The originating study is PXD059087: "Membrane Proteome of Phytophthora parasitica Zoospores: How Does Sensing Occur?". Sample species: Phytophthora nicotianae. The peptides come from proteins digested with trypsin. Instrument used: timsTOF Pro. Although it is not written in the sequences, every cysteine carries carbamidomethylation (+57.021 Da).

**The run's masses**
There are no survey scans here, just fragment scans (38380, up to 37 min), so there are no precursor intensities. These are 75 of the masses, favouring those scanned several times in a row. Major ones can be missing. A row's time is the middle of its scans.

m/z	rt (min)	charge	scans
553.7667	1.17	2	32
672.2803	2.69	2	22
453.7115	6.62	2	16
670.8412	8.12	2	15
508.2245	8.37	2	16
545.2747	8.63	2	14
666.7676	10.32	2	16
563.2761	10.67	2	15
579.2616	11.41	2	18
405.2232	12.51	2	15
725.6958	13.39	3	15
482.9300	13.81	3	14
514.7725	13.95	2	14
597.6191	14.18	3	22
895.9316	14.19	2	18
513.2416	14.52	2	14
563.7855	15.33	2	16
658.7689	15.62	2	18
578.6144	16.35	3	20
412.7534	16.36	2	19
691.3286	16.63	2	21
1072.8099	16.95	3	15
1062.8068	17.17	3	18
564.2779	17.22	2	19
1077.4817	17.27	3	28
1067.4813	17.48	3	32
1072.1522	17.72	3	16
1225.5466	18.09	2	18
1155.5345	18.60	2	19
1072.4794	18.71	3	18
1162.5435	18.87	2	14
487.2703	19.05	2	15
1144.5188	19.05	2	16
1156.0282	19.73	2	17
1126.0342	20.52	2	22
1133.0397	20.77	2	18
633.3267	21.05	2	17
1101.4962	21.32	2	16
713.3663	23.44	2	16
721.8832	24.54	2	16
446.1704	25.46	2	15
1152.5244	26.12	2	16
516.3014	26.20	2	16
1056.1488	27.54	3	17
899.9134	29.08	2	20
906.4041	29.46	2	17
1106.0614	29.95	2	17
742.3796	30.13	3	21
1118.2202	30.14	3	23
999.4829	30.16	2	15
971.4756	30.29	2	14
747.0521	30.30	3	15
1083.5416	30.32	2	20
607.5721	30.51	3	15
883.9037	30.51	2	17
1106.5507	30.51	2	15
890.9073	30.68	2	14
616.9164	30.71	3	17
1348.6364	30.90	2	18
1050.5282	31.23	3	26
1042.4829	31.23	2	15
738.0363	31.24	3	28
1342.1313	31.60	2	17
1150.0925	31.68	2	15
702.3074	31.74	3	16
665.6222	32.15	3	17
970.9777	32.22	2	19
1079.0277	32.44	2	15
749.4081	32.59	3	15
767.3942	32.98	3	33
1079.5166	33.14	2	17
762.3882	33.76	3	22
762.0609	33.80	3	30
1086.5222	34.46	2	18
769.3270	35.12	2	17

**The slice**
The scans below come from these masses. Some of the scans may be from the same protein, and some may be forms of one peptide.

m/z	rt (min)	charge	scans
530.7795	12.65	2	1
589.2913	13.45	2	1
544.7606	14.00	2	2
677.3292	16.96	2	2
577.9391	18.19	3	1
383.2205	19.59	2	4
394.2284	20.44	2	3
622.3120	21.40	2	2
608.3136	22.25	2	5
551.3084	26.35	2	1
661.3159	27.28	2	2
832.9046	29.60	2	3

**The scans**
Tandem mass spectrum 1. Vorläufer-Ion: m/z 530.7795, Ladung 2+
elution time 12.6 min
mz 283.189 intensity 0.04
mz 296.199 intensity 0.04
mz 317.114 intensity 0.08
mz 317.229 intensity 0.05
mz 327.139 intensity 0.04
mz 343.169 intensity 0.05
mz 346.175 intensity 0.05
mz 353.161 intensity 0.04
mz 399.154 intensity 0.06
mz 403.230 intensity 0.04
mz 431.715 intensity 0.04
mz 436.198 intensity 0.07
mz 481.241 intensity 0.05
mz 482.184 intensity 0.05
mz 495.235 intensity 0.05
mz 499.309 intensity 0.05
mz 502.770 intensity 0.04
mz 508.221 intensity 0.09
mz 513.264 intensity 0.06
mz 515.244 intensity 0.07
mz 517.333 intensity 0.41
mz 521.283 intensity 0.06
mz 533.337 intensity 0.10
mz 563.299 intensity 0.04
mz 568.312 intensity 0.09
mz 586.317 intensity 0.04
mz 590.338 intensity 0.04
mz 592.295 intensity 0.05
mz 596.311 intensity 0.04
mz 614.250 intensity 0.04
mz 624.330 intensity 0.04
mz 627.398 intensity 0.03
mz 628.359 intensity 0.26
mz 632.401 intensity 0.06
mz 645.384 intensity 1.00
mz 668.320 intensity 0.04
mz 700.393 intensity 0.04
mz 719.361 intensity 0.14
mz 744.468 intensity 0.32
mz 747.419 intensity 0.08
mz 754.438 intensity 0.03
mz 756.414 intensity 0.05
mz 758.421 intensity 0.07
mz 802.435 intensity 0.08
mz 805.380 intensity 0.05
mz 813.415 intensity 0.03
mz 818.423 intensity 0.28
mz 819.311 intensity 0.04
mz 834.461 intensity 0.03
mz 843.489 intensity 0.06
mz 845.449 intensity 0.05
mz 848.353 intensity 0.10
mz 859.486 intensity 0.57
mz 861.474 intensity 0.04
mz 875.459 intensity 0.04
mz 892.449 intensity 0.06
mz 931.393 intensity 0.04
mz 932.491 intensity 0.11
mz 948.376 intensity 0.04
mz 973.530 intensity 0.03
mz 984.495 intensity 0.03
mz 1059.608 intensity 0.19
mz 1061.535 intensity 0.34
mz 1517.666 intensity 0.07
Sequence: SNDVQSIAVK
Estimated confidence: 0.75
From: Radial spoke head 10 B (AM588_10006236, A0A0W8D7E1), if the peptide is right
Fragment assignments: y6 (645.384) | y8 (859.486) | y5 (517.333) | y7 (744.468) | y6-17 (628.359) | b3 (317.114) | b4-17 (399.154) | b6-17 (614.250) | y9 (973.530)

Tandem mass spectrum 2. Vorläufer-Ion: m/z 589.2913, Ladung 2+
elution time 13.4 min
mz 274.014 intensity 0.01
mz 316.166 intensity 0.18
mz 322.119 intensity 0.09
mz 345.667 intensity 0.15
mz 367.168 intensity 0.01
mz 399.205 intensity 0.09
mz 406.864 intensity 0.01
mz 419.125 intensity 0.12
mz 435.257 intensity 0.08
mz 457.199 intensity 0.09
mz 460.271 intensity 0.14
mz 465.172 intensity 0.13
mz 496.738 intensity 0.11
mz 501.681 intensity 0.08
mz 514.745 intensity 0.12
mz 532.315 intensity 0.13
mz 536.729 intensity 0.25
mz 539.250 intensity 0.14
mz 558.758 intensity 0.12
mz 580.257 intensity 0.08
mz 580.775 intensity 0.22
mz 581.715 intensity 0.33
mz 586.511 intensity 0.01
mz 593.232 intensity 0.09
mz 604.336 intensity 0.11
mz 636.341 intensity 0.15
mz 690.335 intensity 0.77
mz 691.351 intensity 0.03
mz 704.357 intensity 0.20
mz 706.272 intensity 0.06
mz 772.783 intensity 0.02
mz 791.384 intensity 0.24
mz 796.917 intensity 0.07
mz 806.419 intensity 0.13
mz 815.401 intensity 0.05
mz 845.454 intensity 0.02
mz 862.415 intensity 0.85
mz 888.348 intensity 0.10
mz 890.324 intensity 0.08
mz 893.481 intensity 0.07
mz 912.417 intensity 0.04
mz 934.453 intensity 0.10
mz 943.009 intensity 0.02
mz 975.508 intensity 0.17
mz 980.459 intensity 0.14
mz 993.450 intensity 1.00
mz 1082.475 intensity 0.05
Sequence: ALMATPTEESK
Estimated confidence: 0.85
From: Radial spoke head 10 B (AM588_10006236, A0A0W8D7E1)
Fragment assignments: y9 (993.450) | y8 (862.415) | y6 (690.335) | y7 (791.384) | prec-17^2 (580.775) | b3 (316.166) | y6^2 (345.667) | b8 (815.401)

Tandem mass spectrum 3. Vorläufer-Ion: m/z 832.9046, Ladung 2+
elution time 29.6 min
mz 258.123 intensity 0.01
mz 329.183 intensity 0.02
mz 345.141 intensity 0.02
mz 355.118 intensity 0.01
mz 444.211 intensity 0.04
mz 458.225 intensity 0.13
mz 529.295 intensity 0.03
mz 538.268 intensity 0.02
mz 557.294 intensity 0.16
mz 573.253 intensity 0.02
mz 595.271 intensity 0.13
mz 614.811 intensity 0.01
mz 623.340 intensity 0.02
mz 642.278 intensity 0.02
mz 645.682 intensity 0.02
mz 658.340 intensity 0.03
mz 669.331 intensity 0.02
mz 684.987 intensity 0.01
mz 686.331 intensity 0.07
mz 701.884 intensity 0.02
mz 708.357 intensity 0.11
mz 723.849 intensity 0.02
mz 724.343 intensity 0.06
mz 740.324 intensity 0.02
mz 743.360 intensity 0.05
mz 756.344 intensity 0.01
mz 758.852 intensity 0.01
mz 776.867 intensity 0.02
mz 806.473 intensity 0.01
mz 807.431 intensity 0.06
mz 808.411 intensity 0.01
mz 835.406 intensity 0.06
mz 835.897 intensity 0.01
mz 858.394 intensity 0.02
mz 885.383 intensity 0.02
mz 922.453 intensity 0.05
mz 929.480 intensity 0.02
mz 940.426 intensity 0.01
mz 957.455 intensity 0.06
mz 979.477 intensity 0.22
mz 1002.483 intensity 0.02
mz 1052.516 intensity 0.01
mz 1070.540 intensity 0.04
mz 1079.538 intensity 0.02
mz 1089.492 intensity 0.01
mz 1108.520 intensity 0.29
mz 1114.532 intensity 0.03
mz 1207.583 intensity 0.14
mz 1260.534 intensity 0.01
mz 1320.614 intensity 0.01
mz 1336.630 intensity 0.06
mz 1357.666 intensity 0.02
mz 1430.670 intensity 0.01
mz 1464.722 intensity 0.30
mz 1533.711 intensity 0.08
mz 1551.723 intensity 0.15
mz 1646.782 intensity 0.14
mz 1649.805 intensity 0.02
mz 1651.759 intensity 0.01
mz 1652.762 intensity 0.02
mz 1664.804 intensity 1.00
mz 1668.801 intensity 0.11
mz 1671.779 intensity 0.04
Sequence: ISQEVEGDVLGDEFK
Estimated confidence: 0.99
From: 40S ribosomal protein S6 (AM587_10015815, W2LNJ7)
Fragment assignments: prec (1664.804) | y10 (1108.520) | y9 (979.477) | b5 (557.294) | y14 (1551.723) | y11 (1207.583) | b4 (458.225) | y5 (595.271) | y6 (708.357) | y14-18 (1533.711) | b6 (686.331) | b9 (957.455) | y12 (1336.630) | y7 (807.431) | y8 (922.453) | b7 (743.360) | internal-SQEV (444.211) | b10 (1070.540) | a6 (658.340) | internal-SQE (345.141) | y13-18^2 (723.849) | b8 (858.394) | b3 (329.183) | b9-17 (940.426)

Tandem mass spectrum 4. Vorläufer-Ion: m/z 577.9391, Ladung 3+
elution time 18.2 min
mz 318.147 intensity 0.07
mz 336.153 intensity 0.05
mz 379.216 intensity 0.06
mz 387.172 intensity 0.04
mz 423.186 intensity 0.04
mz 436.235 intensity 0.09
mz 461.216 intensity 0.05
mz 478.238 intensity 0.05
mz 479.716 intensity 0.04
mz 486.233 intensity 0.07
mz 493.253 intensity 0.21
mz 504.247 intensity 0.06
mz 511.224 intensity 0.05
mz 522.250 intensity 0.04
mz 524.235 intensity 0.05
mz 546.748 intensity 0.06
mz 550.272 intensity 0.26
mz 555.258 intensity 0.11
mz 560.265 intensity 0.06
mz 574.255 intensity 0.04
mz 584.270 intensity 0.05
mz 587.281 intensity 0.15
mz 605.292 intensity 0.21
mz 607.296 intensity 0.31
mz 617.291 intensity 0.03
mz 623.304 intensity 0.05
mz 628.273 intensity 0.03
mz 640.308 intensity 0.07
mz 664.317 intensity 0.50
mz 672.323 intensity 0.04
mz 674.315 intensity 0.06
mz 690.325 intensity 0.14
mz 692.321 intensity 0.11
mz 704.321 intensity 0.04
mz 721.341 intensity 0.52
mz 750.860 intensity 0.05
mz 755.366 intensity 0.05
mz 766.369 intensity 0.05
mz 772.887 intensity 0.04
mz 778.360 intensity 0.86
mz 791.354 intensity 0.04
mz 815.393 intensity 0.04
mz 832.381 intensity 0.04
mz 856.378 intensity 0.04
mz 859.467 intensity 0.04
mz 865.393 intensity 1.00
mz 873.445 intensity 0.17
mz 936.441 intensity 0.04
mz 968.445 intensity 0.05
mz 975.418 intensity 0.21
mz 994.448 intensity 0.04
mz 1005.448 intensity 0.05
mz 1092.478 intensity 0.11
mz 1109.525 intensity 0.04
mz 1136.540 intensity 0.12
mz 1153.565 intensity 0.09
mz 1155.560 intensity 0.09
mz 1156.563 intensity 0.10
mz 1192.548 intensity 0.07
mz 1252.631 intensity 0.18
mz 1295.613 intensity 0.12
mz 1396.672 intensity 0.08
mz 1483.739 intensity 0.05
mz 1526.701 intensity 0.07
Sequence: TSFTSVSR[Deamidated]SGGGGGGGFGR
Estimated confidence: 0.90
Fragment assignments: y11 (865.393) | y10 (778.360) | y9 (721.341) | y8 (664.317) | y7 (607.296) | y6 (550.272) | b6-18 (605.292) | y5 (493.253) | y16-17^2 (690.325) | y15 (1295.613) | b7-18 (692.321) | y13-17 (1092.478) | y13^2 (555.258) | y4 (436.235) | y16 (1396.672) | b3-18 (318.147) | y17-17 (1526.701) | y13-17^2 (546.748) | b5 (524.235) | b6 (623.304) | y12-17 (1005.448) | b3 (336.153) | internal-SFTS (423.186) | b9-18 (936.441) | b10-17 (994.448) | y13 (1109.525) | y9-17 (704.321)

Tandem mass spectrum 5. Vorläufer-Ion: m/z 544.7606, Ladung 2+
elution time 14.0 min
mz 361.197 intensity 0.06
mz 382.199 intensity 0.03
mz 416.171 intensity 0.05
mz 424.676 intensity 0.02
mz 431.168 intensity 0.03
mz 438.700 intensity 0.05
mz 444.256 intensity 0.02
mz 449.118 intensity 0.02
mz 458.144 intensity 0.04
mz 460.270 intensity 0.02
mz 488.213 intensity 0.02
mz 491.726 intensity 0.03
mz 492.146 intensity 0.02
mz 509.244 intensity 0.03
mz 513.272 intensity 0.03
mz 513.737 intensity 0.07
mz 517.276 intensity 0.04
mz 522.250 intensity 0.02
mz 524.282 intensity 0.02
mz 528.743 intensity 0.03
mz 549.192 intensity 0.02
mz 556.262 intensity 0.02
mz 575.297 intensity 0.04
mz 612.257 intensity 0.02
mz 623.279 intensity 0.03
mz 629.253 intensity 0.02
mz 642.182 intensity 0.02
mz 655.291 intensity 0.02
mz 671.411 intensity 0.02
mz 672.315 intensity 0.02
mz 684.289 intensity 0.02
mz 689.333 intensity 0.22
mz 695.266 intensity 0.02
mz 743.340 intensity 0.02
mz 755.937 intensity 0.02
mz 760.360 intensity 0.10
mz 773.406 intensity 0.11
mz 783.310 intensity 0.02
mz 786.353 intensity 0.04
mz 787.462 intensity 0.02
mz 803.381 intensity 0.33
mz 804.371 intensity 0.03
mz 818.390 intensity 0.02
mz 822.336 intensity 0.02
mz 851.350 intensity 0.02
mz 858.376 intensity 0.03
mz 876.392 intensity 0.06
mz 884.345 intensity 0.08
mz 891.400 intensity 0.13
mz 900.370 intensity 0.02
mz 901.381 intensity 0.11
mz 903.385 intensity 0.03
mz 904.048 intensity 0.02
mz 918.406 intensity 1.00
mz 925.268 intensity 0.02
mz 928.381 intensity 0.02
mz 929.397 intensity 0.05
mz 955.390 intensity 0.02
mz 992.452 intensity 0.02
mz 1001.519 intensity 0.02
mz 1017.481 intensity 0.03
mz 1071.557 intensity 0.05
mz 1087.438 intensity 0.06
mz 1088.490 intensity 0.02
Sequence: AVDNNDVWR
Estimated confidence: 0.99
From: Cellulose synthase 3 (CesA3, W2K5C6)
Fragment assignments: y7 (918.406) | y6 (803.381) | y5 (689.333) | y7-17 (901.381) | y2 (361.197) | y6-17 (786.353) | y4 (575.297) | y8 (1017.481) | y8^2 (509.244) | y3 (460.270) | b6 (629.253) | y5-17 (672.315)

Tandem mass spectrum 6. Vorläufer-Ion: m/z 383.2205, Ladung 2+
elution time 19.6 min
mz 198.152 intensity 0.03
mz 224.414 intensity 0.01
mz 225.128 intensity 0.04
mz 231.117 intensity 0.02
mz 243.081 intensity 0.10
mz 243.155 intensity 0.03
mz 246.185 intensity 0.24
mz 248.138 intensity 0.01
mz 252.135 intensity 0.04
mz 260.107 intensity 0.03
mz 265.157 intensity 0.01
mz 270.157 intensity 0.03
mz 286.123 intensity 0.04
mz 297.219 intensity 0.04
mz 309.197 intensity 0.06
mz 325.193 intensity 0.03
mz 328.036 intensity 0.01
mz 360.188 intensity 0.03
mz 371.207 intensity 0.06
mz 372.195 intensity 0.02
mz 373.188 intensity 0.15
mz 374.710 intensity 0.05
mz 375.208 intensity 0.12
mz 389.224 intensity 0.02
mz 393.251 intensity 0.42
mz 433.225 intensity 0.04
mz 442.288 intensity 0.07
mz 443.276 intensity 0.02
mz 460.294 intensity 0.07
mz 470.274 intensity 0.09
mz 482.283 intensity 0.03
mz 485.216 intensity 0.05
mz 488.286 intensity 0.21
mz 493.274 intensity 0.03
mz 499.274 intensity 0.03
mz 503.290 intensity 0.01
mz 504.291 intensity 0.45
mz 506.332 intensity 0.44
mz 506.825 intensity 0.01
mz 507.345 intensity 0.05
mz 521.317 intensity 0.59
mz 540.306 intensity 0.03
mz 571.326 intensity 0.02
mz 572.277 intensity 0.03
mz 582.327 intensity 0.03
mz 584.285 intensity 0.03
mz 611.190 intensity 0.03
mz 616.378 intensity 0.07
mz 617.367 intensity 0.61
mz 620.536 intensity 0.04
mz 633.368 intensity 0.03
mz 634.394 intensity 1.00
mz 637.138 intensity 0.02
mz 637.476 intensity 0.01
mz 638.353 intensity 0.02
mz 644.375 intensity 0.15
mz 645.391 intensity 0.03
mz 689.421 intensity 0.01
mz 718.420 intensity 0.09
Sequence: MLAGFVK
Estimated confidence: 0.65
From: Isovaleryl-CoA dehydrogenase (L915_20570, W2FNR9), if the peptide is right
Fragment assignments: y6 (634.394) | y6-17 (617.367) | y5 (521.317) | y5-17 (504.291) | y3 (393.251) | y2 (246.185) | b4 (373.188) | prec-17^2 (374.710)

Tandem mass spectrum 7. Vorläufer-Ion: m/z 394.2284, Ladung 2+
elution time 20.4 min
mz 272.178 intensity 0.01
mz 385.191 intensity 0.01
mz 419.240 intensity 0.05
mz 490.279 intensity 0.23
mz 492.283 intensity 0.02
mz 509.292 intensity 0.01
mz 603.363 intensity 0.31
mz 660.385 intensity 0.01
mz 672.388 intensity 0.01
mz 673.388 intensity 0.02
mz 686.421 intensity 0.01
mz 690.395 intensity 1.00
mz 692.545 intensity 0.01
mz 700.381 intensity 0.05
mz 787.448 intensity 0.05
Sequence: PSLAFPR
Estimated confidence: 0.99
From: Cellulose synthase 3 (CesA3, W2K5C6)
Fragment assignments: y6 (690.395) | y5 (603.363) | y4 (490.279) | prec (787.448) | y3 (419.240) | y6-18 (672.388)

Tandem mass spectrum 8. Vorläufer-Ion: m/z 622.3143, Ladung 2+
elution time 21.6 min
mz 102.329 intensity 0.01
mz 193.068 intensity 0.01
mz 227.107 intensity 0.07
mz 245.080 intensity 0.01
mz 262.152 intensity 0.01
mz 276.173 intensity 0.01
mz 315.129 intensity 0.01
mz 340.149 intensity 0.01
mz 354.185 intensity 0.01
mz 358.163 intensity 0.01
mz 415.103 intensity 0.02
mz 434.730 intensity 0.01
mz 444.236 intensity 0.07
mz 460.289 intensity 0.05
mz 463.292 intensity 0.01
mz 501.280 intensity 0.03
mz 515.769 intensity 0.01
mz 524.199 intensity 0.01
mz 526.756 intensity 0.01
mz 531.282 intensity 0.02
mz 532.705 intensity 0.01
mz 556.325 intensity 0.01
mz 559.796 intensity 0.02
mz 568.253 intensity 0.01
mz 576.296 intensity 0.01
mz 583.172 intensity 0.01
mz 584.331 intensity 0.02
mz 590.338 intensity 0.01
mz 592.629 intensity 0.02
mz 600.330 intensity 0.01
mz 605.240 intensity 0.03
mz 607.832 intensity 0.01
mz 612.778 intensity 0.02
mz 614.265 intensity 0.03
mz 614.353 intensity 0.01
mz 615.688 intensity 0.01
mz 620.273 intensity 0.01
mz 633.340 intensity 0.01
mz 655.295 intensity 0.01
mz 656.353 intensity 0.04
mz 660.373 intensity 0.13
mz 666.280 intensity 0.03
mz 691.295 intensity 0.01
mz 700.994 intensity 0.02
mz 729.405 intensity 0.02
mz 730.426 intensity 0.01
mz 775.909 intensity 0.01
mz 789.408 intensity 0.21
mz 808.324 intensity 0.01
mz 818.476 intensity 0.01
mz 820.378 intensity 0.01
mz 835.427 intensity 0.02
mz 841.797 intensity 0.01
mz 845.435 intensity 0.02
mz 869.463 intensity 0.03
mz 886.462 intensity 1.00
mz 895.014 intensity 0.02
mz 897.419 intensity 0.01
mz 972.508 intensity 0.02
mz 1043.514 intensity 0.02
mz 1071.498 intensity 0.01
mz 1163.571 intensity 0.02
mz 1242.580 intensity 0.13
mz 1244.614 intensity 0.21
Sequence: EDIPEAELATR
Estimated confidence: 0.99
From: proline--tRNA ligase (L914_21107, W2M4K8)
Fragment assignments: y8 (886.462) | y7 (789.408) | y6 (660.373) | y4 (460.289) | y8-18^2 (434.730) | b6 (655.295) | b2 (245.080) | b3-18 (340.149) | b3 (358.163) | b8 (897.419)

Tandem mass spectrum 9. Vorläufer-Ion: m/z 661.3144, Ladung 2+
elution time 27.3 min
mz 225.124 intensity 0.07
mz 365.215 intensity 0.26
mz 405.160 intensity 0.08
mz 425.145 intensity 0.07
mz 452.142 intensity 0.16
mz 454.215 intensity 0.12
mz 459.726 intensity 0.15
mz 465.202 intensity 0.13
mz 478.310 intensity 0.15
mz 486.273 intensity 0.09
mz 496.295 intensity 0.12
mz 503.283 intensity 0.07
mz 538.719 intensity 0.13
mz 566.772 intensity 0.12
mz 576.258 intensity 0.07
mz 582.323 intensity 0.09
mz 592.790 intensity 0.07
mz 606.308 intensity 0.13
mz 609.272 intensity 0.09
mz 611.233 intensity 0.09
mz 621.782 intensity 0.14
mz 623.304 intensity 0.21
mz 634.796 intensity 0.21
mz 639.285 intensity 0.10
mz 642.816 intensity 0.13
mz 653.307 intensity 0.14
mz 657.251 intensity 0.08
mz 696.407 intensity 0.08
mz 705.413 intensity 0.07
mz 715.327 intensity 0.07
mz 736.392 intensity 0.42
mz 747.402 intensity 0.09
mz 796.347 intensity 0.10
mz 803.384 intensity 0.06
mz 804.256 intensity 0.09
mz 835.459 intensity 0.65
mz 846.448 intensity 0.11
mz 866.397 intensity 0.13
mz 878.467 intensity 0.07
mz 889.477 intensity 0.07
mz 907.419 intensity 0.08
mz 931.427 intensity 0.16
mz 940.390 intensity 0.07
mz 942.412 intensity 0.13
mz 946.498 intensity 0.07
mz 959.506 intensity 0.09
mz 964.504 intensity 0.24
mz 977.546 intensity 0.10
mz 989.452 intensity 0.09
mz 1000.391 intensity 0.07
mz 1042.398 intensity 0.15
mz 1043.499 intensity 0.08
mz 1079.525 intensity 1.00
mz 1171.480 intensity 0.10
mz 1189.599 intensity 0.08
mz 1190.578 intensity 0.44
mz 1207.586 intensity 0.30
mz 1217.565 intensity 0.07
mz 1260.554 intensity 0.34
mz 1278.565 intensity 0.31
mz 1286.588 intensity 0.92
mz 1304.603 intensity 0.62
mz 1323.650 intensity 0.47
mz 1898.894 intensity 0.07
Sequence: NQDEVEEIFAK
Estimated confidence: 0.99
From: proline--tRNA ligase (L914_21107, W2M4K8)
Fragment assignments: y9 (1079.525) | y7 (835.459) | y10-17 (1190.578) | y6 (736.392) | y10 (1207.586) | y3 (365.215) | y8 (964.504) | y4 (478.310) | y8-18 (946.498) | b8-17 (940.390)

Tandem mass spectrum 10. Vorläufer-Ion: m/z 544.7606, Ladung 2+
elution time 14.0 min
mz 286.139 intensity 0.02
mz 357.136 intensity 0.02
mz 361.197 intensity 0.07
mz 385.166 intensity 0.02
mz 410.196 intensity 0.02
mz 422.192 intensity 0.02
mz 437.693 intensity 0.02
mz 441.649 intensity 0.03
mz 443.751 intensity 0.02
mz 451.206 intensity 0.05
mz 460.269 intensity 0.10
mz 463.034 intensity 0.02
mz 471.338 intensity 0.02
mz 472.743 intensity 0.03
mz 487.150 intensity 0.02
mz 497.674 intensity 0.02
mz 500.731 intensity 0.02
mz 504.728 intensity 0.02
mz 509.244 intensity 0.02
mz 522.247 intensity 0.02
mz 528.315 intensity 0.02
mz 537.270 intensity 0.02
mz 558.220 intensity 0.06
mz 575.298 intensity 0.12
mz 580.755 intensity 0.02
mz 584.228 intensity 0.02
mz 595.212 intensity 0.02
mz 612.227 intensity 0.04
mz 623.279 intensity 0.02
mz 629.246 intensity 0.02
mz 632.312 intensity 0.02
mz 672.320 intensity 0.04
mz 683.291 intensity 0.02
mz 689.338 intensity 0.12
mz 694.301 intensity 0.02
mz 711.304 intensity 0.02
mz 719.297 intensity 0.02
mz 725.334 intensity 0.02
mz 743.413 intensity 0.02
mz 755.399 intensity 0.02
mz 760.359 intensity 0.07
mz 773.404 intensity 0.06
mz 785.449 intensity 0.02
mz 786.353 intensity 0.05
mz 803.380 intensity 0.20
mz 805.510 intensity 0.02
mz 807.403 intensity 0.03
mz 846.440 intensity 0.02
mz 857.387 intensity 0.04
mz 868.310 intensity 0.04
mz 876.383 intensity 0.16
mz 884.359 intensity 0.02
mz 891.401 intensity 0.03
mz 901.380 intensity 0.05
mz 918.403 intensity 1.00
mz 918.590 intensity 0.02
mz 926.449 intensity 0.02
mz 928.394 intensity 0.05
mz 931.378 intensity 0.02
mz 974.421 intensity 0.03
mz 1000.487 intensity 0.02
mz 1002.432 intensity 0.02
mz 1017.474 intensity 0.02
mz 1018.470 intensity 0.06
Same precursor as scan 5 and at about the same time. Shared peaks include that scan's y2, y3, y4, y5, y6, y7, y8 and y8^2.
Sequence: AVDNNDVWR
Estimated confidence: 0.99
From: Cellulose synthase 3 (CesA3, W2K5C6)
Fragment assignments: y7 (918.403) | y6 (803.380) | y4 (575.298) | y5 (689.338) | y3 (460.269) | y2 (361.197) | y6-17 (786.353) | y7-17 (901.380) | b6-17 (612.227) | y5-17 (672.320) | b6 (629.246) | y8 (1017.474) | b7-17 (711.304) | y8-17^2 (500.731) | y8^2 (509.244) | b3 (286.139)

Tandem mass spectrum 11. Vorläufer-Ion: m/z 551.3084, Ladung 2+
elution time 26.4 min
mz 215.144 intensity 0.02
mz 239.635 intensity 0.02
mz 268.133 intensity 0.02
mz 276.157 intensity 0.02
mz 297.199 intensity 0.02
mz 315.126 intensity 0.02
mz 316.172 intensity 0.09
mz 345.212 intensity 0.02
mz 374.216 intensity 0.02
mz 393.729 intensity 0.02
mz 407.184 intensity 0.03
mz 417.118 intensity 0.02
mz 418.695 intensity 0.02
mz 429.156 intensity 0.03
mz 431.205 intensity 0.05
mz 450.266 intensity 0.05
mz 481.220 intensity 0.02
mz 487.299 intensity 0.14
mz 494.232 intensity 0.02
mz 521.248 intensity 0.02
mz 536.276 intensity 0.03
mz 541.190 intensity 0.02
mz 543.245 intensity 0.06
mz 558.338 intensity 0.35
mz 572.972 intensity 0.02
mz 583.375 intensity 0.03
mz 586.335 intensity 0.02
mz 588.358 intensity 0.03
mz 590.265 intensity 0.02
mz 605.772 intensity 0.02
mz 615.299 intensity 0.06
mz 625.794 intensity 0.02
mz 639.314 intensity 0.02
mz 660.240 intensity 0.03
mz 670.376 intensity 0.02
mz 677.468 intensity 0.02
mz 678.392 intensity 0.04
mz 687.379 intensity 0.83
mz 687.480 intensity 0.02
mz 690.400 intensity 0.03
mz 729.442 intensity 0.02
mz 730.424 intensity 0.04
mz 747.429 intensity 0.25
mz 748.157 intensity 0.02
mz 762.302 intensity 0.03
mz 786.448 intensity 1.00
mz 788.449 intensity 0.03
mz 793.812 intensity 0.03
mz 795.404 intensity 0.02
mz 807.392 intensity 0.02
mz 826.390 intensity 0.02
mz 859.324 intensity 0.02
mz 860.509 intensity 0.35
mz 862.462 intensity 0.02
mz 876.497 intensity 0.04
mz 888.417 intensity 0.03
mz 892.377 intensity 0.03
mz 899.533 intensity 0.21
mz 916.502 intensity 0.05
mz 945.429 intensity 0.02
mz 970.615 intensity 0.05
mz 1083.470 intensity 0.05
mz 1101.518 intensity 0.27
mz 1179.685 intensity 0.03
Sequence: MAIVEAIQAR
Estimated confidence: 0.99
From: Cellulose synthase 3 (CesA3, W2K5C6)
Fragment assignments: y7 (786.448) | y6 (687.379) | y5 (558.338) | y8 (899.533) | y4 (487.299) | b3 (316.172) | y8^2 (450.266) | y7^2 (393.729) | y3 (374.216)

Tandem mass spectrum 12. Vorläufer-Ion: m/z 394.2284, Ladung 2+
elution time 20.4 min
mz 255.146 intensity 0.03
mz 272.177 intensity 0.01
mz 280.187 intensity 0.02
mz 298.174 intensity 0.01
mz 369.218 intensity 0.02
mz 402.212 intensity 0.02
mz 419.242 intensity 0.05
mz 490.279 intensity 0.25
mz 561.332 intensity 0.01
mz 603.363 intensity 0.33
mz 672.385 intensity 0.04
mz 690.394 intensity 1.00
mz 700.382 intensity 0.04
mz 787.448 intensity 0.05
Same precursor as scan 7 and at about the same time. The peaks in common include that scan's y3, y4, y5 and y6.
Sequence: PSLAFPR
Estimated confidence: 0.99
From: Cellulose synthase 3 (CesA3, W2K5C6)
Fragment assignments: y6 (690.394) | y5 (603.363) | y4 (490.279) | prec (787.448) | y3 (419.242) | y6-18 (672.385) | y2-17 (255.146) | y3-17 (402.212) | b4 (369.218) | y2 (272.177) | b3 (298.174)

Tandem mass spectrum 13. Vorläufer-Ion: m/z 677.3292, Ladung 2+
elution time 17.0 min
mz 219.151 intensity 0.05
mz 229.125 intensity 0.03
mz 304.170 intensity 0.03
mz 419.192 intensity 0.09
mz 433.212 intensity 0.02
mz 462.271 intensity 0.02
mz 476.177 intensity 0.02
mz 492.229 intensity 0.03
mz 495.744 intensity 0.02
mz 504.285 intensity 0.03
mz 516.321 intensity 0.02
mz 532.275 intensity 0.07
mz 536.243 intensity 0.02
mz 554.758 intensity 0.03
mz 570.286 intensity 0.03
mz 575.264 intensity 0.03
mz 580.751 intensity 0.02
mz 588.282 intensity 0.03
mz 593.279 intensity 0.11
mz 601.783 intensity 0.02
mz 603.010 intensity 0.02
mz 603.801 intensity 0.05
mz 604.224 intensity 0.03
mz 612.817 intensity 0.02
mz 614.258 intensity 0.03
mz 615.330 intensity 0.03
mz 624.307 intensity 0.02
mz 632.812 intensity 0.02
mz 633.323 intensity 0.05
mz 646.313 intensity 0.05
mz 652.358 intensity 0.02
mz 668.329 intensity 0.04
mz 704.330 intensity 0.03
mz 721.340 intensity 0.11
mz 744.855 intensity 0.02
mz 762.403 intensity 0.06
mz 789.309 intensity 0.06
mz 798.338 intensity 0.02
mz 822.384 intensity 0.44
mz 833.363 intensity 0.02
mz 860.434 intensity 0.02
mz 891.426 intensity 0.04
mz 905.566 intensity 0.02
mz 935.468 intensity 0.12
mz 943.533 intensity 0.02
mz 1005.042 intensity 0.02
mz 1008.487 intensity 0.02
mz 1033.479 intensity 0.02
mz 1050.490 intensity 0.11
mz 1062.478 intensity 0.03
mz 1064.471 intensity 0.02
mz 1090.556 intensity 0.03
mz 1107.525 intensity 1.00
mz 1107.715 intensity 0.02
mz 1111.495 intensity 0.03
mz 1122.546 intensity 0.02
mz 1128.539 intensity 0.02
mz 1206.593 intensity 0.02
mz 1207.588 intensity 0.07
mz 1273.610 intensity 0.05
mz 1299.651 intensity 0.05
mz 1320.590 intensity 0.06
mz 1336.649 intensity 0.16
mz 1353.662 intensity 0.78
Sequence: FVGDITQTESEK
Estimated confidence: 0.99
From: Radial spoke head 10 B (AM588_10006236, A0A0W8D7E1)
Fragment assignments: y10 (1107.525) | prec (1353.662) | y7 (822.384) | y8 (935.468) | y5 (593.279) | y9 (1050.490) | y6 (721.340) | b4 (419.192) | b5 (532.275) | y11^2 (603.801) | a2 (219.151) | b6 (633.323) | prec-18^2 (668.329) | y4 (492.229) | y5-18 (575.264) | b3 (304.170) | a5 (504.285) | y11 (1206.593) | y9-17 (1033.479)

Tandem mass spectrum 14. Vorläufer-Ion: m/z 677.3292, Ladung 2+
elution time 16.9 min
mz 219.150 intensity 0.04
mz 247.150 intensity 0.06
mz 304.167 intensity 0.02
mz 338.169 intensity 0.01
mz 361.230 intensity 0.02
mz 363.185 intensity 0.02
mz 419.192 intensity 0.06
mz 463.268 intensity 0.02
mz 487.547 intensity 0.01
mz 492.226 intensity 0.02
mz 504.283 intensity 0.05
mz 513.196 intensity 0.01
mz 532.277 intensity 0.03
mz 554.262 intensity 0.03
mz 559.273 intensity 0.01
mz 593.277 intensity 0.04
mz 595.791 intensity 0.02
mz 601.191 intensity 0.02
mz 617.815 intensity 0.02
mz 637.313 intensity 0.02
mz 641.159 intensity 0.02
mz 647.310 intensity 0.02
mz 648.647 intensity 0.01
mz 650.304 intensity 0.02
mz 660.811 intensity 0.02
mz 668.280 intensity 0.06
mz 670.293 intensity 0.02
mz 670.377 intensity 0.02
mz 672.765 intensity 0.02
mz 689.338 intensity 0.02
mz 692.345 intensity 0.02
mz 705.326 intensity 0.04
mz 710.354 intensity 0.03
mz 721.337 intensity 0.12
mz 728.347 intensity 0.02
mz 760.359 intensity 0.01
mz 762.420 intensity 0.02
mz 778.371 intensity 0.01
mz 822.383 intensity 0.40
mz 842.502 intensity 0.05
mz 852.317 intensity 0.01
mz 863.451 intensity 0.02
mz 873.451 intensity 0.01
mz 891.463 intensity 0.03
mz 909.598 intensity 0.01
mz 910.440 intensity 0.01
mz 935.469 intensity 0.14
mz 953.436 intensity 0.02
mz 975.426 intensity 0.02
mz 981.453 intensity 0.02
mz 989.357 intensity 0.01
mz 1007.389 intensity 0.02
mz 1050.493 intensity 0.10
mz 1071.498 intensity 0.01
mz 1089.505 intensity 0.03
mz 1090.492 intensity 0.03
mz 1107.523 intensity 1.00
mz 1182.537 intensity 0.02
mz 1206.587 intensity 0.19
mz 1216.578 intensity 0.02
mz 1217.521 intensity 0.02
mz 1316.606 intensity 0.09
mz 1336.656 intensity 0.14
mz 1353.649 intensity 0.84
Same precursor as scan 13 and at about the same time. Recurring here: that scan's y4, y5, y6, y7, y8, y9, y10 and y11.
Sequence: FVGDITQTESEK
Estimated confidence: 0.99
From: Radial spoke head 10 B (AM588_10006236, A0A0W8D7E1)
Fragment assignments: y10 (1107.523) | prec (1353.649) | y7 (822.383) | y11 (1206.587) | y8 (935.469) | y6 (721.337) | y9 (1050.493) | b4 (419.192) | a5 (504.283) | y5 (593.277) | a2 (219.150) | b5 (532.277) | y10^2 (554.262) | y10-18 (1089.505) | y10-17 (1090.492) | b3 (304.167) | y4 (492.226) | y3 (363.185)

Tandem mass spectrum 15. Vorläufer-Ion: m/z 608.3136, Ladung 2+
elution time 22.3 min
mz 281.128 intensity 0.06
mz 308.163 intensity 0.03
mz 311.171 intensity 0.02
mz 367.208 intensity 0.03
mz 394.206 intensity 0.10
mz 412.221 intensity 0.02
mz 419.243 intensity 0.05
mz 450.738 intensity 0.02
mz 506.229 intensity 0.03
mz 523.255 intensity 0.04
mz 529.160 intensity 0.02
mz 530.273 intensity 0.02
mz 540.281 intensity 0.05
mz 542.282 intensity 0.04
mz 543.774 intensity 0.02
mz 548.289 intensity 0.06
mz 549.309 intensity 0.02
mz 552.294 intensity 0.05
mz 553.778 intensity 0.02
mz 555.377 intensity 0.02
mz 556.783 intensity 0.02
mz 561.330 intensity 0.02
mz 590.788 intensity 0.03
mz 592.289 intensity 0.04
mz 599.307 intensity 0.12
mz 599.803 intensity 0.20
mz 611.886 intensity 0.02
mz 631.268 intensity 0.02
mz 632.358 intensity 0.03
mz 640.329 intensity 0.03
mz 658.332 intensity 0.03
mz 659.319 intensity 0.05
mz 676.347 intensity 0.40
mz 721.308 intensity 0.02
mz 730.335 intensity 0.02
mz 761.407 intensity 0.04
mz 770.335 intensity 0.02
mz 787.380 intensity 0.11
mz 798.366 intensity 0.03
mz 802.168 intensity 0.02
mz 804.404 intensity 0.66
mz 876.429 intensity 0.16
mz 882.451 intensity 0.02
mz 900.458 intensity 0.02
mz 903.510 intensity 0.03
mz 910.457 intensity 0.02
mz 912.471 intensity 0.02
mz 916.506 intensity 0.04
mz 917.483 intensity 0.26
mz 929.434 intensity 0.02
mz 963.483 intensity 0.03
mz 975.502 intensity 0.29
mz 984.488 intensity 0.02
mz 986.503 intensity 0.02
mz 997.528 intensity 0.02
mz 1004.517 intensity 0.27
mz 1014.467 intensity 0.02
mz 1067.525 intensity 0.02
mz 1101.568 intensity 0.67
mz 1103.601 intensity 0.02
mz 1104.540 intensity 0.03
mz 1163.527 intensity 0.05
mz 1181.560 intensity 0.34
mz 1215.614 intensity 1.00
Sequence: unassigned

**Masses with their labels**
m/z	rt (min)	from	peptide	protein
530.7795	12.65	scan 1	SNDVQSIAVK (uncertain)	Radial spoke head 10 B (A0A0W8D7E1), if the peptide is right
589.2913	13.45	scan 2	ALMATPTEESK	Radial spoke head 10 B (A0A0W8D7E1)
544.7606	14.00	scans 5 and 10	AVDNNDVWR	CesA3
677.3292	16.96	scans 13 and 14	FVGDITQTESEK	Radial spoke head 10 B (A0A0W8D7E1)
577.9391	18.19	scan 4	TSFTSVSR[Deamidated]SGGGGGGGFGR	-
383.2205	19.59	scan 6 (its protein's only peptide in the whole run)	MLAGFVK (uncertain)	Isovaleryl-CoA dehydrogenase (W2FNR9), if the peptide is right (rests on one peptide)
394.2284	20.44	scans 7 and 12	PSLAFPR	CesA3
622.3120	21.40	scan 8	EDIPEAELATR	proline--tRNA ligase (W2M4K8)
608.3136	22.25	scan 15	unknown	-
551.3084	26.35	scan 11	MAIVEAIQAR	CesA3
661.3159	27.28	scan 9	NQDEVEEIFAK	proline--tRNA ligase (W2M4K8)
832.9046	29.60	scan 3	ISQEVEGDVLGDEFK	40S ribosomal protein S6 (W2LNJ7)

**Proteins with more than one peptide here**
- Scans 2, 13 and 14: 2 peptides of Radial spoke head 10 B (AM588_10006236, A0A0W8D7E1). These scans cover residues 784-794 and 823-834 of its 1226 residues. Scan 1 may belong here too.
- Scans 5, 7, 10, 11 and 12: 3 peptides of Cellulose synthase 3 (CesA3, W2K5C6). These scans cover residues 910-916, 979-987 and 1001-1010 of its 1142 residues.
- Scans 8 and 9: 2 peptides of proline--tRNA ligase (L914_21107, W2M4K8). These scans cover residues 505-515 and 579-589 of its 711 residues.